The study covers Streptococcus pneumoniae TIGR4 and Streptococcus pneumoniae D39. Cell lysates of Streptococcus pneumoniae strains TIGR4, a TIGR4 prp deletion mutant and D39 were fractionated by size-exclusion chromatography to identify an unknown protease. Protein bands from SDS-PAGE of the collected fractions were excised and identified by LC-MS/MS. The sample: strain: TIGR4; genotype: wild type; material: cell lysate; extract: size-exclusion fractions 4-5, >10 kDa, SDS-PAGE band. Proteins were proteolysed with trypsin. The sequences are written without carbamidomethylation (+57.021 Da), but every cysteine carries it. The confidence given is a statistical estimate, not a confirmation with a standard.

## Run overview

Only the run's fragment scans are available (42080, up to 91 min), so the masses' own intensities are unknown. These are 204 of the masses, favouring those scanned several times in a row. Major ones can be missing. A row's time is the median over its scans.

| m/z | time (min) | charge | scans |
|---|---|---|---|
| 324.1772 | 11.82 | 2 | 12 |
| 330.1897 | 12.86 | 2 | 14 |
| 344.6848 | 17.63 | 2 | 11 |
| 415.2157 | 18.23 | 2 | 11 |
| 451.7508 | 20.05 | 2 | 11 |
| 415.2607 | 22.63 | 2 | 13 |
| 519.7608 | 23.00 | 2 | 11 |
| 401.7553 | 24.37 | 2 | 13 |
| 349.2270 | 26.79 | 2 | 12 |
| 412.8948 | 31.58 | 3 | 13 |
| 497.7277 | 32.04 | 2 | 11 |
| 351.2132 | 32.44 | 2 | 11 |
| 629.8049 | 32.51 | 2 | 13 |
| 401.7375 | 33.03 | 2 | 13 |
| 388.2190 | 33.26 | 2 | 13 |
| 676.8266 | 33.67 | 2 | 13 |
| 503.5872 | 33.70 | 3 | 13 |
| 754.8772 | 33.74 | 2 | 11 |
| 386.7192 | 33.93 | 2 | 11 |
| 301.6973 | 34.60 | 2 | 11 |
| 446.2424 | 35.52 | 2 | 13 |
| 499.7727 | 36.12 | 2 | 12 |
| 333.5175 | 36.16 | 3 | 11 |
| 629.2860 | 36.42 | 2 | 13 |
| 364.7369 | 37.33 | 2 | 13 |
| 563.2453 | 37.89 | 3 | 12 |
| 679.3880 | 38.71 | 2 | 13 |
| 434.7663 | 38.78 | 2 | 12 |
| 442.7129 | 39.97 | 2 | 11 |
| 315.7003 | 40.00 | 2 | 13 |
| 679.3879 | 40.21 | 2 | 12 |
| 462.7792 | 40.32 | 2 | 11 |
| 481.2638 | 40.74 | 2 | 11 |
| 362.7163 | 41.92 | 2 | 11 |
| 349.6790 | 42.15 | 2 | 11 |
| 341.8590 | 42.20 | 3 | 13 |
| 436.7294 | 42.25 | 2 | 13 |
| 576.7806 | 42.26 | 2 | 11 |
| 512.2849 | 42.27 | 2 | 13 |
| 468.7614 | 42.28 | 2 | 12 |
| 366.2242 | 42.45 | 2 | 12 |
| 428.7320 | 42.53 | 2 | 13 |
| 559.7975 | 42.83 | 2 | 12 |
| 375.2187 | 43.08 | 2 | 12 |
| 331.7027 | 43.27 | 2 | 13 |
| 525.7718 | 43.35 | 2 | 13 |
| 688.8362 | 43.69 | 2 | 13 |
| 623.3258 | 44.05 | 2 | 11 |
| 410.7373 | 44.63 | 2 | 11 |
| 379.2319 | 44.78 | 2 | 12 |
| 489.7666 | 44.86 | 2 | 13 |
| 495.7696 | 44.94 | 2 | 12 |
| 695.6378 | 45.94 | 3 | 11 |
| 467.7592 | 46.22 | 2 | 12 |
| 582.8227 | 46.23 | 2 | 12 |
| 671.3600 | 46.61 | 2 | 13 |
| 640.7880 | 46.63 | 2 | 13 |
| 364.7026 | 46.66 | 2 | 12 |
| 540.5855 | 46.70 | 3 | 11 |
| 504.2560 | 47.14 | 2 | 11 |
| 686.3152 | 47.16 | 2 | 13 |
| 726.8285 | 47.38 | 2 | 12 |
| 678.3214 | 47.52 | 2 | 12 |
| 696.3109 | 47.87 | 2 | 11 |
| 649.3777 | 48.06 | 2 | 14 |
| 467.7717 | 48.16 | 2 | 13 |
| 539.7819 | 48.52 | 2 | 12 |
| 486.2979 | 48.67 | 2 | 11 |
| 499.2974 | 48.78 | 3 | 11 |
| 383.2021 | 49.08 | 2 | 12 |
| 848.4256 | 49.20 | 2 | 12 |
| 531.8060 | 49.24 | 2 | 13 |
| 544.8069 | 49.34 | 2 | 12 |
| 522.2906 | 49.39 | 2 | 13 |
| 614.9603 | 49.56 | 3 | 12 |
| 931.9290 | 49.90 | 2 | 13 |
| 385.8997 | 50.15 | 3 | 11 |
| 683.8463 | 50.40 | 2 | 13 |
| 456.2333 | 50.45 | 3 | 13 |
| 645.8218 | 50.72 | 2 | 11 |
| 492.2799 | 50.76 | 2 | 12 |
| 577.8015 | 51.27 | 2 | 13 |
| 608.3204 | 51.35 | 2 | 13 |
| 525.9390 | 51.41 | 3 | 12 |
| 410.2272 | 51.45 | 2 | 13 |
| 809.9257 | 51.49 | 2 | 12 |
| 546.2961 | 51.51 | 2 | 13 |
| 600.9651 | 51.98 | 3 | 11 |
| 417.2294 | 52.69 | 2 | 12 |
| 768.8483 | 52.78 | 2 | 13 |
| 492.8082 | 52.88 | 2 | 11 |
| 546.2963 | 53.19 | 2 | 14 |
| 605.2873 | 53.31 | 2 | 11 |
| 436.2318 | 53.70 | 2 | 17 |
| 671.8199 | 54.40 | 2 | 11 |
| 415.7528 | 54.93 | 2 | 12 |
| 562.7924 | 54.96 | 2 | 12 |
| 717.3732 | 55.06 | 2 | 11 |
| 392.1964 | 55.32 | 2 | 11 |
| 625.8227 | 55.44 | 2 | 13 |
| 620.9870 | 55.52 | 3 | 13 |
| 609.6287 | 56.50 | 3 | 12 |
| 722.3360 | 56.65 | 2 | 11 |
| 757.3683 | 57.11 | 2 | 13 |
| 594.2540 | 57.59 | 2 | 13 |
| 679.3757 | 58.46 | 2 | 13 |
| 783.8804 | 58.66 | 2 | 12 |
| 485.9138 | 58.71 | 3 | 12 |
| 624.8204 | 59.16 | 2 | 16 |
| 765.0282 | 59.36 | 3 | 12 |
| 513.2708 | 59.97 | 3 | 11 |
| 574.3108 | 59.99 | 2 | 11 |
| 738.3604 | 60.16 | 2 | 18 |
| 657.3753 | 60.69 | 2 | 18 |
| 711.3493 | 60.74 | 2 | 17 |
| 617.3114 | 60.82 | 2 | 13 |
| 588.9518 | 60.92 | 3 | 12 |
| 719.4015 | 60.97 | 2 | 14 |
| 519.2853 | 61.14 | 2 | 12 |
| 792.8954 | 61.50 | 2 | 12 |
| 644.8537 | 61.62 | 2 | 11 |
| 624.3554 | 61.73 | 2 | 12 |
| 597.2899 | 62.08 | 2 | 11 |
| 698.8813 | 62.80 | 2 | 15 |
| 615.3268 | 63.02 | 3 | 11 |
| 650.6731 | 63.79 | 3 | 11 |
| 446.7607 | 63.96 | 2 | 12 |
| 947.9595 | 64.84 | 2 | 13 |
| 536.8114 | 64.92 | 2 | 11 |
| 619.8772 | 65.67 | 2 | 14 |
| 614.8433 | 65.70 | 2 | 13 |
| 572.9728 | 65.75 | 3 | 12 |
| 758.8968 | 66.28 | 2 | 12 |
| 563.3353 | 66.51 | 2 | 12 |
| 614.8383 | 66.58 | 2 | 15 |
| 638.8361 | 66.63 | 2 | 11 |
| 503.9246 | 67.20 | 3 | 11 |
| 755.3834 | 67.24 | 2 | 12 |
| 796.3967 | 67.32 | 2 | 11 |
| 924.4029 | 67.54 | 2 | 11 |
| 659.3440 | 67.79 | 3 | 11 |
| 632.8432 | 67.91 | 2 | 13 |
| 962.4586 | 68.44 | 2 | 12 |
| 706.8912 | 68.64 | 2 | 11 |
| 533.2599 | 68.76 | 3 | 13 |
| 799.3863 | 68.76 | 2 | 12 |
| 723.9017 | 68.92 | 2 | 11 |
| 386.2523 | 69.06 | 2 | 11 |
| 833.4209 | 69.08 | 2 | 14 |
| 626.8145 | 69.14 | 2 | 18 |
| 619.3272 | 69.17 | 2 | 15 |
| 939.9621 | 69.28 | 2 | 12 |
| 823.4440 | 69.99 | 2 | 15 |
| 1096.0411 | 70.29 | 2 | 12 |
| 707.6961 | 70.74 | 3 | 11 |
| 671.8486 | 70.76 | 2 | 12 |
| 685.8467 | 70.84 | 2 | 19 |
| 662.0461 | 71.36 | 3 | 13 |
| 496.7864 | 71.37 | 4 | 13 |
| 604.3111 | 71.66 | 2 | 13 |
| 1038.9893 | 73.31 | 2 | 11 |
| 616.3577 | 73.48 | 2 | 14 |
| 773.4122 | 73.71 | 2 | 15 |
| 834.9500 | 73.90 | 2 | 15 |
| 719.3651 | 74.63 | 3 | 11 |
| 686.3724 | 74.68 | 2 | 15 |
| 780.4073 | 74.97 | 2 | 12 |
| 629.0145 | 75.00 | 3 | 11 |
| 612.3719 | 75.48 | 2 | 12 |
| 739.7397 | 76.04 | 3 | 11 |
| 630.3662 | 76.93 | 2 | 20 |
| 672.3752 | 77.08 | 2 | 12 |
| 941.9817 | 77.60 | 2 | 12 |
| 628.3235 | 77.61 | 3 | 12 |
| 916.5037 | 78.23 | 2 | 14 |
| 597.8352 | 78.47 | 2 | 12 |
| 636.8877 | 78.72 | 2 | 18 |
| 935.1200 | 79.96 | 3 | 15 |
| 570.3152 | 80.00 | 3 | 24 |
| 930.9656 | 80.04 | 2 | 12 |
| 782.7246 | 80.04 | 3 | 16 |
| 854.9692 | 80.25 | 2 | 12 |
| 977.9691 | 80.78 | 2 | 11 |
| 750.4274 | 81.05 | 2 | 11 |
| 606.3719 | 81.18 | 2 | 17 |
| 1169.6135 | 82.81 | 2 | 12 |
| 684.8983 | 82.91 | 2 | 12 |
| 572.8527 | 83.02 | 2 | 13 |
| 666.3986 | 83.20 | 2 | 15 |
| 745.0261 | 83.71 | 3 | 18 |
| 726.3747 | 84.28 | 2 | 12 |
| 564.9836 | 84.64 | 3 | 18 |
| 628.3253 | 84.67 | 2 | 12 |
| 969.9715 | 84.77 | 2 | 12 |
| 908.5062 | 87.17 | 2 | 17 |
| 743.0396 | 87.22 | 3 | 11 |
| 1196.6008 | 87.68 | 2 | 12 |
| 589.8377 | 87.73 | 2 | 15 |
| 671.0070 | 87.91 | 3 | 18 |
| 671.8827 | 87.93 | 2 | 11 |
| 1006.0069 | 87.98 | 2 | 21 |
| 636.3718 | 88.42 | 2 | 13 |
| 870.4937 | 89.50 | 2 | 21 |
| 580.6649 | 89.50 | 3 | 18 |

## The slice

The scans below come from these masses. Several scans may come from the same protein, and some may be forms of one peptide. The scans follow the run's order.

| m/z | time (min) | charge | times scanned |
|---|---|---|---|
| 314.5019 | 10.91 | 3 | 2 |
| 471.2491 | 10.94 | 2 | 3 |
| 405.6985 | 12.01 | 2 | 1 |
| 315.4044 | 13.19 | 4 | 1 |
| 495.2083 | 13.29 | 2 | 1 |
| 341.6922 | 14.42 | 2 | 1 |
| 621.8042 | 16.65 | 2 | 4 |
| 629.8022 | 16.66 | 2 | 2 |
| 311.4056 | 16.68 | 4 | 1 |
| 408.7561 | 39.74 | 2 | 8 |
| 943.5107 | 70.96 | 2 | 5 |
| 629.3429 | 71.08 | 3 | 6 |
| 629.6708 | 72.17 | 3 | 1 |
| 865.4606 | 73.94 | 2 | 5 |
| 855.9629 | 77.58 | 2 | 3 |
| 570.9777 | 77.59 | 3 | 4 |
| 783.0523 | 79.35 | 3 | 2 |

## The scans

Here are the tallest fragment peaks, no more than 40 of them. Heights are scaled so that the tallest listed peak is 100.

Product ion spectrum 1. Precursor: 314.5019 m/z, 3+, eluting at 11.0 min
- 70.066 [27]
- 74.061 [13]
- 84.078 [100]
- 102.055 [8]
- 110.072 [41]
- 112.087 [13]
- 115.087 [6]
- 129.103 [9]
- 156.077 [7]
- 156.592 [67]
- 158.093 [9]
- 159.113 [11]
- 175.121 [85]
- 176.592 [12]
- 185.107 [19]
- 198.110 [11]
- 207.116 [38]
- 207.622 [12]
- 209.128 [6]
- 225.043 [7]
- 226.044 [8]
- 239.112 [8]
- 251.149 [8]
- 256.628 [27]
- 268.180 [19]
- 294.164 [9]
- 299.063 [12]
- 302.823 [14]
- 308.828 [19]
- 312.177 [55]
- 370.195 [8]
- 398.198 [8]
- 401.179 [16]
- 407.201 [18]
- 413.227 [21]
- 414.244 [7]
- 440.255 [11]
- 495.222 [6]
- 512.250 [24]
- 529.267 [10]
Likeliest peptide: KREDTHR
Conf.: near certain
Other possibilities: none found
From: Small ribosomal subunit protein uS7 (rpsG, Q04MH8)
Labelled peaks:
y1 175.121
y2 312.177
y2^2 156.592
y3 413.227
y3^2 207.116
y6^2 407.201
b3 414.244
b4 529.267
y1-NH3 158.093
y2-H2O 294.164
y3-H2O^2 198.110
y6-H2O^2 398.198
b2-NH3 268.180
b4-NH3 512.250
b4-NH3^2 256.628
prec-NH3^3 308.828
int TH 239.112
int RED 401.179
immonium T 74.061
immonium E 102.055
immonium H 110.072
immonium R-NH3 112.087

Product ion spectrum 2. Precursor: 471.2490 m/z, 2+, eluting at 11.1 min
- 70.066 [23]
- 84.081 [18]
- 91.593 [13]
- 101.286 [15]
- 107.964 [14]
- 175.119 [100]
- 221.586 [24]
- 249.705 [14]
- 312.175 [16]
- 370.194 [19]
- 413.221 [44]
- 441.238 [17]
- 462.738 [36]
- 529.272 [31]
Same neutral mass as scan 1, at another charge and at about the same time. Shared peaks include scan 1's b4, y1, y2 and y3.
Likeliest peptide: KREDTHR
Conf.: near certain
Other possibilities: none found
From: Small ribosomal subunit protein uS7 (rpsG, Q04MH8)
Labelled peaks:
y1 175.119
y2 312.175
y3 413.221
b4 529.272
prec-NH3^2 462.738
immonium K-NH3 84.081

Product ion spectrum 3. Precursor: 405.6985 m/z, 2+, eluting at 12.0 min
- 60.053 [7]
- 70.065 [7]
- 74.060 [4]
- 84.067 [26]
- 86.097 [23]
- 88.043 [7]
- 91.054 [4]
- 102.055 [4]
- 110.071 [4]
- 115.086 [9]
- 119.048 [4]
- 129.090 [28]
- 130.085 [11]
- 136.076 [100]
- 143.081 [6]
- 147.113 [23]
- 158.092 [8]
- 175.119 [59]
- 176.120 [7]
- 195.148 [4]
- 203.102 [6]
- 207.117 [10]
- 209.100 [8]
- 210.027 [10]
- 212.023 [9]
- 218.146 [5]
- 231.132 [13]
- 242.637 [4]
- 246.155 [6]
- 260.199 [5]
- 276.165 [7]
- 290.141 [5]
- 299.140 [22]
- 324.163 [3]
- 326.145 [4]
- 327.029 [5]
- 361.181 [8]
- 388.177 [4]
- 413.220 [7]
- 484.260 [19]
Likeliest peptide: no peptide assigned

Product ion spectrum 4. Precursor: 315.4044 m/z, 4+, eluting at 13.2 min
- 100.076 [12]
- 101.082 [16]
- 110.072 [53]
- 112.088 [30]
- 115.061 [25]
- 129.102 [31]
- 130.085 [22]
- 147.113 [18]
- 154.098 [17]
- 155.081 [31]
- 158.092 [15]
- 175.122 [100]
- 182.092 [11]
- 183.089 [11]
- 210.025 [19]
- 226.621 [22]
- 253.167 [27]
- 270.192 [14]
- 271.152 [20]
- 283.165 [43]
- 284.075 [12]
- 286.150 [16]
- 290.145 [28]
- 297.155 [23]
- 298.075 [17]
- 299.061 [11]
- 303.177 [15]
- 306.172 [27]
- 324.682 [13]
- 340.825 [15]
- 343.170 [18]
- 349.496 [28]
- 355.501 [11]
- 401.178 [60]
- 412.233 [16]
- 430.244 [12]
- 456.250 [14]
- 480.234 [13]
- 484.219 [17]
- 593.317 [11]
Likeliest peptide: LRGEHTM[Oxidation]QDR
Conf.: near certain
Other possibilities: none found
From: Small ribosomal subunit protein uS7 (rpsG, Q04MH8)
Labelled peaks:
y1 175.122
y2 290.145
b2 270.192
b4 456.250
b5 593.317
y1-NH3 158.092
y3-NH3 401.178
b2-NH3 253.167
int RGE 343.170
int RGEH 480.234
immonium H 110.072
immonium R-NH3 112.088

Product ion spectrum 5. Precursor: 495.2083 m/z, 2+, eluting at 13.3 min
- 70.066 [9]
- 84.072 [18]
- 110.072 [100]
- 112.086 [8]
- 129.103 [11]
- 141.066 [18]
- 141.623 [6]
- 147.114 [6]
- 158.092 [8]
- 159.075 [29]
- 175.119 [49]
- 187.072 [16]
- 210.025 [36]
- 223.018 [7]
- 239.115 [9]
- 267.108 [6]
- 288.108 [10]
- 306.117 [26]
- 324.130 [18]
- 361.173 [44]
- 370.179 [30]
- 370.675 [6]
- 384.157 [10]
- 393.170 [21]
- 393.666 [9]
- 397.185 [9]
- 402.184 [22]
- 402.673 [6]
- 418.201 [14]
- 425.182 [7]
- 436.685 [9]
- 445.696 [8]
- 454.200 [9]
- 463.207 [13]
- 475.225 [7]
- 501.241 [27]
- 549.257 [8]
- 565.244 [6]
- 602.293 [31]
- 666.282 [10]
Likeliest peptide: GEHTM[Oxidation]QDR
Conf.: near certain
Other possibilities: none found
From: Small ribosomal subunit protein uS7 (rpsG, Q04MH8)
Labelled peaks:
y1 175.119
y3 418.201
y4 565.244
y5 666.282
y6^2 402.184
b2 187.072
b3 324.130
b4 425.182
y1-NH3 158.092
y4-CH4SO 501.241
y5-CH4SO 602.293
y6-CH4SO^2 370.179
y6-H2O^2 393.170
y6-NH3^2 393.666
b3-H2O 306.117
a2 159.075
a4 397.185
int HT 239.115
int EH 267.108
immonium H 110.072
immonium R-NH3 112.086

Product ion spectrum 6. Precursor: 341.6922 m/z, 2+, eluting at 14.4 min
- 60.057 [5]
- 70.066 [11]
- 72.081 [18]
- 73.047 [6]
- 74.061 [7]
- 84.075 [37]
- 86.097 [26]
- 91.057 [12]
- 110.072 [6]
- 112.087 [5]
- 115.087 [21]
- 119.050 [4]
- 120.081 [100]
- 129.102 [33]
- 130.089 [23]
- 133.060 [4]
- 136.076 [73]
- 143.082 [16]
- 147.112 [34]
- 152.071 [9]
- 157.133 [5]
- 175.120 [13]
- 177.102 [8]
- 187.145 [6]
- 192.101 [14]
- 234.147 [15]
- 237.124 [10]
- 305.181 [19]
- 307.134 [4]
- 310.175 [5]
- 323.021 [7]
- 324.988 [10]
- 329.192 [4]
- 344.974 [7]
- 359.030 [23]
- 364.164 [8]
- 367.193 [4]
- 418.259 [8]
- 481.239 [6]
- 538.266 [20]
Likeliest peptide: unknown

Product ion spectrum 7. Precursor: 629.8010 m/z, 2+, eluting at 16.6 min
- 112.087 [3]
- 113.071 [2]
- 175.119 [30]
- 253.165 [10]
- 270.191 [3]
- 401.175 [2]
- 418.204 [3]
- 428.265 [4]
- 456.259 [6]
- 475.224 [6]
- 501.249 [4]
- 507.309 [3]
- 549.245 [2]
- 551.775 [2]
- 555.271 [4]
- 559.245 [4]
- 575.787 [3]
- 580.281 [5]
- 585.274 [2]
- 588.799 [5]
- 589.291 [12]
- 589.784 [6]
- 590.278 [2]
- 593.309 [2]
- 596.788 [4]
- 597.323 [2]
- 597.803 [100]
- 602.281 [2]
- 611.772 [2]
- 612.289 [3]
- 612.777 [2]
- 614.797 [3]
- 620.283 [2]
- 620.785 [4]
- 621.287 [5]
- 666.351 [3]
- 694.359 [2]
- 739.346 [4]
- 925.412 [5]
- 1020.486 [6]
Same neutral mass as scan 4, in a different charge state, but 3 min later. Shared peaks include scan 4's b2, b4, b5 and y1.
Likeliest peptide: LRGEHTM[Oxidation]QDR
Conf.: near certain
Other possibilities: none found
From: Small ribosomal subunit protein uS7 (rpsG, Q04MH8)
Labelled peaks:
y1 175.119
y3 418.204
b2 270.191
b4 456.259
b5 593.309
b6 694.359
y3-NH3 401.175
y6-CH4SO 739.346
y8-CH4SO 925.412
b2-NH3 253.165
b9-CH4SO 1020.486
prec-CH4SO^2 597.803
prec-H2O^2 620.785
prec-NH3^2 621.287
immonium R-NH3 112.087

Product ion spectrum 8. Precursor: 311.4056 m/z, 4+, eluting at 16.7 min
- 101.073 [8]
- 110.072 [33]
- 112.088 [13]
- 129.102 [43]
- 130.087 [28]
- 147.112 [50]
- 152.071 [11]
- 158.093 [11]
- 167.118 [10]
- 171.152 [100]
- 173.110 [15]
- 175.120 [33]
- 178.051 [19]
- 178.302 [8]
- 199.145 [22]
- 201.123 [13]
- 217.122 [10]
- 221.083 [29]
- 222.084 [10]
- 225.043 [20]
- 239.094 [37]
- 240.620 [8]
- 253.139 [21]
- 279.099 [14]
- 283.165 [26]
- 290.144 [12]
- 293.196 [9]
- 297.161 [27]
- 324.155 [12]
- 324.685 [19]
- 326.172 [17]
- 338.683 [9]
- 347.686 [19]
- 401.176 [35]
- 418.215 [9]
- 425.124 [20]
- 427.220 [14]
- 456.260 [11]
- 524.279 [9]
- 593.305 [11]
Compared with scan 7, the neutral mass is about 15.99 Da lighter. The peaks in common include scan 7's b4, b5 and y1.
Likeliest peptide: LRGEHTMQDR
Conf.: near certain
Other possibilities: none found
From: Small ribosomal subunit protein uS7 (rpsG, Q04MH8)
Labelled peaks:
y1 175.120
y2 290.144
b4 456.260
b5 593.305
b5^2 297.161
b6^2 347.686
y1-NH3 158.093
y3-NH3 401.176
b6-H2O^2 338.683
immonium H 110.072
immonium R-NH3 112.088

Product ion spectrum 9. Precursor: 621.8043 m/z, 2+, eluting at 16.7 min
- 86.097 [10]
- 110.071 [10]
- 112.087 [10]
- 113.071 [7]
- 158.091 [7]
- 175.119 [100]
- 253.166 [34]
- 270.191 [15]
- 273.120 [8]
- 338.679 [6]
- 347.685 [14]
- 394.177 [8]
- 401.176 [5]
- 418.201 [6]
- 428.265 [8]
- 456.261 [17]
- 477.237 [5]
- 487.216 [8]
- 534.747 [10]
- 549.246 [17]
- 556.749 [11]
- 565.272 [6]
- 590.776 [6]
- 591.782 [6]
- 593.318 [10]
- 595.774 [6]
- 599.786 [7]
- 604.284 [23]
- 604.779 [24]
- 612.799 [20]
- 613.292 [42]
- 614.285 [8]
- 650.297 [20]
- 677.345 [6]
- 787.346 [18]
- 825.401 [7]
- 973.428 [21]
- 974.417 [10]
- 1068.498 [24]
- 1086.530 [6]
The same neutral mass as scan 8, at another charge and at about the same time. The peaks in common include scan 8's b4, b5, b6^2 and y1.
Likeliest peptide: LRGEHTMQDR
Conf.: near certain
Other possibilities: none found
From: Small ribosomal subunit protein uS7 (rpsG, Q04MH8)
Labelled peaks:
y1 175.119
y3 418.201
y4 549.246
y5 650.297
y6 787.346
y6^2 394.177
y8 973.428
y8^2 487.216
y9^2 565.272
b2 270.191
b4 456.261
b5 593.318
b6^2 347.685
b7 825.401
b8^2 477.237
b9 1068.498
b9^2 534.747
y1-NH3 158.091
y2-NH3 273.120
y3-NH3 401.176
y9-NH3^2 556.749
b2-NH3 253.166
b6-NH3 677.345
b6-H2O^2 338.679
a4 428.265
prec-H2O^2 612.799
prec-NH3^2 613.292
immonium L/I 86.097
immonium H 110.071
immonium R-NH3 112.087

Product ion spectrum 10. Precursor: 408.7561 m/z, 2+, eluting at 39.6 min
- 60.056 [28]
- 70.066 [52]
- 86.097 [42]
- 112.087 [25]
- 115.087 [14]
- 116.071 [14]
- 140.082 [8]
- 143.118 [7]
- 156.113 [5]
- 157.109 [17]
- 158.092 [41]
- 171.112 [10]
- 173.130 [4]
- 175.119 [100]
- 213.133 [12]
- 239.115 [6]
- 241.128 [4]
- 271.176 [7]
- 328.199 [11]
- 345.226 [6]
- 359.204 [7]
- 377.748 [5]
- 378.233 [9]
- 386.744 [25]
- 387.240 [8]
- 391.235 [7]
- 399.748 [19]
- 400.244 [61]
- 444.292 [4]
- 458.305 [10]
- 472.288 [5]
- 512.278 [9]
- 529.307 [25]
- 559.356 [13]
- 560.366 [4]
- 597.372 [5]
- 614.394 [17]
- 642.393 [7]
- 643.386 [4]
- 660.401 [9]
Likeliest peptide: RTTLGLR
Conf.: near certain
Other possibilities: none found
From: Small ribosomal subunit protein uS7 (rpsG, Q04MH8)
Labelled peaks:
y1 175.119
y3 345.226
y4 458.305
y5 559.356
y6 660.401
b3 359.204
b4 472.288
b5 529.307
b6 642.393
y1-H2O 157.109
y1-NH3 158.092
y2-NH3 271.176
y3-NH3 328.199
b2-NH3 241.128
b5-NH3 512.278
a4 444.292
a6 614.394
prec-H2O^2 399.748
prec-NH3^2 400.244
int LG-CO 143.118
int LG 171.112
immonium L/I 86.097
immonium R-NH3 112.087

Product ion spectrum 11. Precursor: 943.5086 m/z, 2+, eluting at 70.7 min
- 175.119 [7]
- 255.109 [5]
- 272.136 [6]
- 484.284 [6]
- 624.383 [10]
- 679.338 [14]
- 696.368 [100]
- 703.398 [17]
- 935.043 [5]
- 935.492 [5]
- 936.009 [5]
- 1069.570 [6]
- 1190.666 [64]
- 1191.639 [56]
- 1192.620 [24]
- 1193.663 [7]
Likeliest peptide: RDVLPDPLYNSQLVTR
Conf.: very likely
Other possibilities: none found
From: Small ribosomal subunit protein uS7 (rpsG, Q04MH8)
Labelled peaks:
y1 175.119
y6 703.398
y10 1190.666
b2 272.136
b4 484.284
b6 696.368
b9 1069.570
b2-NH3 255.109
b6-NH3 679.338

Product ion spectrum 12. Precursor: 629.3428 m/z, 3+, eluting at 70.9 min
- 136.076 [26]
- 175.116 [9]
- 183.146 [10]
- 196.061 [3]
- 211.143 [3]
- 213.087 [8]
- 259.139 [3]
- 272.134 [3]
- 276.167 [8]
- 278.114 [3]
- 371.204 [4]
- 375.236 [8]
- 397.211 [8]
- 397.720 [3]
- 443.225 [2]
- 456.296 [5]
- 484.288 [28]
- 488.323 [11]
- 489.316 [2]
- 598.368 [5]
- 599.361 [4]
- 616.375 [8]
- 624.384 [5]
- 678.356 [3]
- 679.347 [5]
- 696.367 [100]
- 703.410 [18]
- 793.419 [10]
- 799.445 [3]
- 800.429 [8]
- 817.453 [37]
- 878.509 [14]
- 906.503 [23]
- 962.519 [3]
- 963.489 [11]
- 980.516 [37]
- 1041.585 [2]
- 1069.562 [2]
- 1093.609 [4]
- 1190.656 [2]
The same neutral mass as scan 11, at another charge and at about the same time. The peaks in common include scan 11's b2, b4, b6, b9, y1, y6 and y10.
Likeliest peptide: RDVLPDPLYNSQLVTR
Conf.: near certain
Other possibilities: none found
From: Small ribosomal subunit protein uS7 (rpsG, Q04MH8)
Labelled peaks:
y1 175.116
y2 276.167
y3 375.236
y4 488.323
y5 616.375
y6 703.410
y7 817.453
y8 980.516
y9 1093.609
y10 1190.656
b2 272.134
b3 371.204
b4 484.288
b6 696.367
b7 793.419
b7^2 397.211
b8 906.503
b9 1069.562
y2-NH3 259.139
y5-H2O 598.368
y7-H2O 799.445
y7-NH3 800.429
y8-NH3 963.489
b6-H2O 678.356
b6-NH3 679.347
a4 456.296
a8 878.509
int LP 211.143
int PD 213.087
int YN 278.114
int NSQL 443.225
immonium Y 136.076

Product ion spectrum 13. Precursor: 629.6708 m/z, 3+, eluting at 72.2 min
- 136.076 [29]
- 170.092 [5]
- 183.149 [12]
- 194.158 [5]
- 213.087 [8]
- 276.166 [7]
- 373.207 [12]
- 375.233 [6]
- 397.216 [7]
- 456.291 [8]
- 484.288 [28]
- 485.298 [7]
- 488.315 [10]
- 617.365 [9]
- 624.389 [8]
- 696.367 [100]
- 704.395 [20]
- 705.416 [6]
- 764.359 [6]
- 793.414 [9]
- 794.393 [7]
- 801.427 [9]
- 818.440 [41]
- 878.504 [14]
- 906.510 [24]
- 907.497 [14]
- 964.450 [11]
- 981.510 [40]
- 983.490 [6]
Relative to scan 12, the neutral mass is about 0.98 Da heavier. Recurring here: scan 12's b4, b6, b7, b7^2, b8, y2, y3 and y4. Shifted by that mass: scan 12's y5 to 617.365, y6 to 704.395, y7 to 818.440, y8 to 981.510.
Likeliest peptide: RDVLPDPLYNSQ[Deamidated]LVTR
Conf.: near certain
Other possibilities: none found
From: Small ribosomal subunit protein uS7 (rpsG, Q04MH8)
Labelled peaks:
y2 276.166
y3 375.233
y4 488.315
y5 617.365
y6 704.395
y7 818.440
y8 981.510
b4 484.288
b6 696.367
b7 793.414
b7^2 397.216
b8 906.510
a4 456.291
int PD 213.087
immonium Y 136.076

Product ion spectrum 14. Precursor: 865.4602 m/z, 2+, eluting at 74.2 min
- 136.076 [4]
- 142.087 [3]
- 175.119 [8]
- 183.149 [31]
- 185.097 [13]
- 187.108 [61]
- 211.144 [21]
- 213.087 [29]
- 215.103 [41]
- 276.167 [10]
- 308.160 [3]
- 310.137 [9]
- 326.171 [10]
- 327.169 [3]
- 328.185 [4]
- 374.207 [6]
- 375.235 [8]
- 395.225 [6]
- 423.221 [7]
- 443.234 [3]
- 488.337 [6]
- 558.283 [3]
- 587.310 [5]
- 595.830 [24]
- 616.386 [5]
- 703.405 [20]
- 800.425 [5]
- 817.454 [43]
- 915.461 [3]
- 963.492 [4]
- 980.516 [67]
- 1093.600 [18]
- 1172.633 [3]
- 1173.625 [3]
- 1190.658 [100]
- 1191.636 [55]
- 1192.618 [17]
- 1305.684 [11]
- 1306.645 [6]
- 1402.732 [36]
Relative to scan 11, the neutral mass is about 156.10 Da lighter. The peaks in common include that scan's y1, y6 and y10. Moved by the same mass: scan 11's b4 to 328.185 (b3 here).
Likeliest peptide: DVLPDPLYNSQLVTR
Conf.: near certain
Other possibilities: none found
From: Small ribosomal subunit protein uS7 (rpsG, Q04MH8)
Labelled peaks:
y1 175.119
y2 276.167
y3 375.235
y6 703.405
y7 817.454
y8 980.516
y9 1093.600
y10 1190.658
y10^2 595.830
y11 1305.684
y12 1402.732
b2 215.103
b3 328.185
y7-NH3 800.425
y8-NH3 963.492
y10-H2O 1172.633
y10-NH3 1173.625
a2 187.108
int LP-CO 183.149
int LP 211.144
int PD 213.087
int LPD 326.171
int PLY 374.207
int LPDP 423.221
immonium Y 136.076

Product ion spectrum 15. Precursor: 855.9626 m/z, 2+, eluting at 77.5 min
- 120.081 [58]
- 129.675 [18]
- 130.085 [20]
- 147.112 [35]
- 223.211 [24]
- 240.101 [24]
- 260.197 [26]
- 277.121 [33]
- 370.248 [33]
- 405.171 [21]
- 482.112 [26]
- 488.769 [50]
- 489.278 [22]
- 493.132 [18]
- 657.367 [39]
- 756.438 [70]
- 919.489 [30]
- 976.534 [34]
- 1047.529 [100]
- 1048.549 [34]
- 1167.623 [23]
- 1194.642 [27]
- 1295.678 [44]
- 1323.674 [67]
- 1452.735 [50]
Likeliest peptide: RGTAASIVYGAFEQIK
Conf.: near certain
Other possibilities: none found
From: Small ribosomal subunit protein uS7 (rpsG, Q04MH8)
Labelled peaks:
y1 147.112
y2 260.197
y10 1167.623
b7 657.367
b8 756.438
b9 919.489
b10 976.534
b10^2 488.769
b12 1194.642
b13 1323.674
y1-NH3 130.085
y3-H2O 370.248
a13 1295.678
int FE 277.121
immonium F 120.081

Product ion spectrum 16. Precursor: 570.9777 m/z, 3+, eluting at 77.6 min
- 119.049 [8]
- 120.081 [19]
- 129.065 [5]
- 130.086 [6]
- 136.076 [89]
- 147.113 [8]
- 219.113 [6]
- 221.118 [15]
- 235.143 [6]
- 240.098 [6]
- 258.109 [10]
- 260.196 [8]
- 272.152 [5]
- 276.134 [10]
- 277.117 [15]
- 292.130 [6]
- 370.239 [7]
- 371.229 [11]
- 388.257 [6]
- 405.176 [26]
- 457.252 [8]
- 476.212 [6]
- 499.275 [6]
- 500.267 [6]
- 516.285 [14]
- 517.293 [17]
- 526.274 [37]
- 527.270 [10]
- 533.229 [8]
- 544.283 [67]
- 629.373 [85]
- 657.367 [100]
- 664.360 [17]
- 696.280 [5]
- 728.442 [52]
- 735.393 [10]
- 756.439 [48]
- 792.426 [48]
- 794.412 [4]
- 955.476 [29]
The same neutral mass as scan 15, in a different charge state and at about the same time. The peaks in common include scan 15's b7, b8, y1 and y2.
Likeliest peptide: RGTAASIVYGAFEQIK
Conf.: near certain
Other possibilities: none found
From: Small ribosomal subunit protein uS7 (rpsG, Q04MH8)
Labelled peaks:
y1 147.113
y2 260.196
y3 388.257
y4 517.293
y5 664.360
y6 735.393
y7 792.426
y8 955.476
b5 457.252
b6 544.283
b7 657.367
b8 756.439
y1-NH3 130.086
y3-NH3 371.229
y4-NH3 500.267
b6-H2O 526.274
a6 516.285
a7 629.373
a8 728.442
int GA 129.065
int AF 219.113
int EQ-H2O 240.098
int EQ 258.109
int GAF 276.134
int FE 277.117
int YGA 292.130
int FEQ 405.176
int AFEQ 476.212
immonium F 120.081
immonium Y 136.076

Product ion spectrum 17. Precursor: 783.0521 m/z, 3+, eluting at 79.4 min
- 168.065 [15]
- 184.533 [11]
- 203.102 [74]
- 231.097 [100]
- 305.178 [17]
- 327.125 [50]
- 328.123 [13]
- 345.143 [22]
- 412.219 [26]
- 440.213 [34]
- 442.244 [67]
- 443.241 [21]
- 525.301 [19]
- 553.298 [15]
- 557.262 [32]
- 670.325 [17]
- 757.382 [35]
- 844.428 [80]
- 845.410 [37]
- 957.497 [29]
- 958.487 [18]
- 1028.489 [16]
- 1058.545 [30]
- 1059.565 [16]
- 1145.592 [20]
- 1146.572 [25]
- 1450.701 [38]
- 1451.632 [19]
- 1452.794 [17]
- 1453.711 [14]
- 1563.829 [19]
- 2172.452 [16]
Likeliest peptide: unknown
Several fragments fit a peptide of similar m/z: TENPNNILGTFSTISSIDHGTK [z=3] - b2 231.097, b3 345.143, y4 442.244, y7 757.382, y9 957.497, y10 1058.545

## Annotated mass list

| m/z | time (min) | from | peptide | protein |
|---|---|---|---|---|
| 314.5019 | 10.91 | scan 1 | KREDTHR | rpsG |
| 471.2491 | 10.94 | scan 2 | KREDTHR | rpsG |
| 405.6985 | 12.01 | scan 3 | not assigned | - |
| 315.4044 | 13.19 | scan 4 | LRGEHTM[Oxidation]QDR | rpsG |
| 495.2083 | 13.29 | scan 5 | GEHTM[Oxidation]QDR | rpsG |
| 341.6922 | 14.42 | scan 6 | not assigned | - |
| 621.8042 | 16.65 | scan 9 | LRGEHTMQDR | rpsG |
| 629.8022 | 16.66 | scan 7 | LRGEHTM[Oxidation]QDR | rpsG |
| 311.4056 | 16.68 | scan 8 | LRGEHTMQDR | rpsG |
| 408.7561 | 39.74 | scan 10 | RTTLGLR | rpsG |
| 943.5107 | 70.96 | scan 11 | RDVLPDPLYNSQLVTR | rpsG |
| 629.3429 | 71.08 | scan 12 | RDVLPDPLYNSQLVTR | rpsG |
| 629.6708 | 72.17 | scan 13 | RDVLPDPLYNSQ[Deamidated]LVTR | rpsG |
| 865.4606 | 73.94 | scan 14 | DVLPDPLYNSQLVTR | rpsG |
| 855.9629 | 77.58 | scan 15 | RGTAASIVYGAFEQIK | rpsG |
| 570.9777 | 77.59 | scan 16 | RGTAASIVYGAFEQIK | rpsG |
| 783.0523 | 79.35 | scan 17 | not assigned | - |

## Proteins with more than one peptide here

- Scans 1, 2, 4, 5, 7, 8, 9, 10, 11, 12, 13, 14, 15 and 16: 7 peptides of Small ribosomal subunit protein uS7 (rpsG, Q04MH8). These scans cover residues 10-25, 36-51, 96-102, 110-119 and 137-143 of its 156 residues.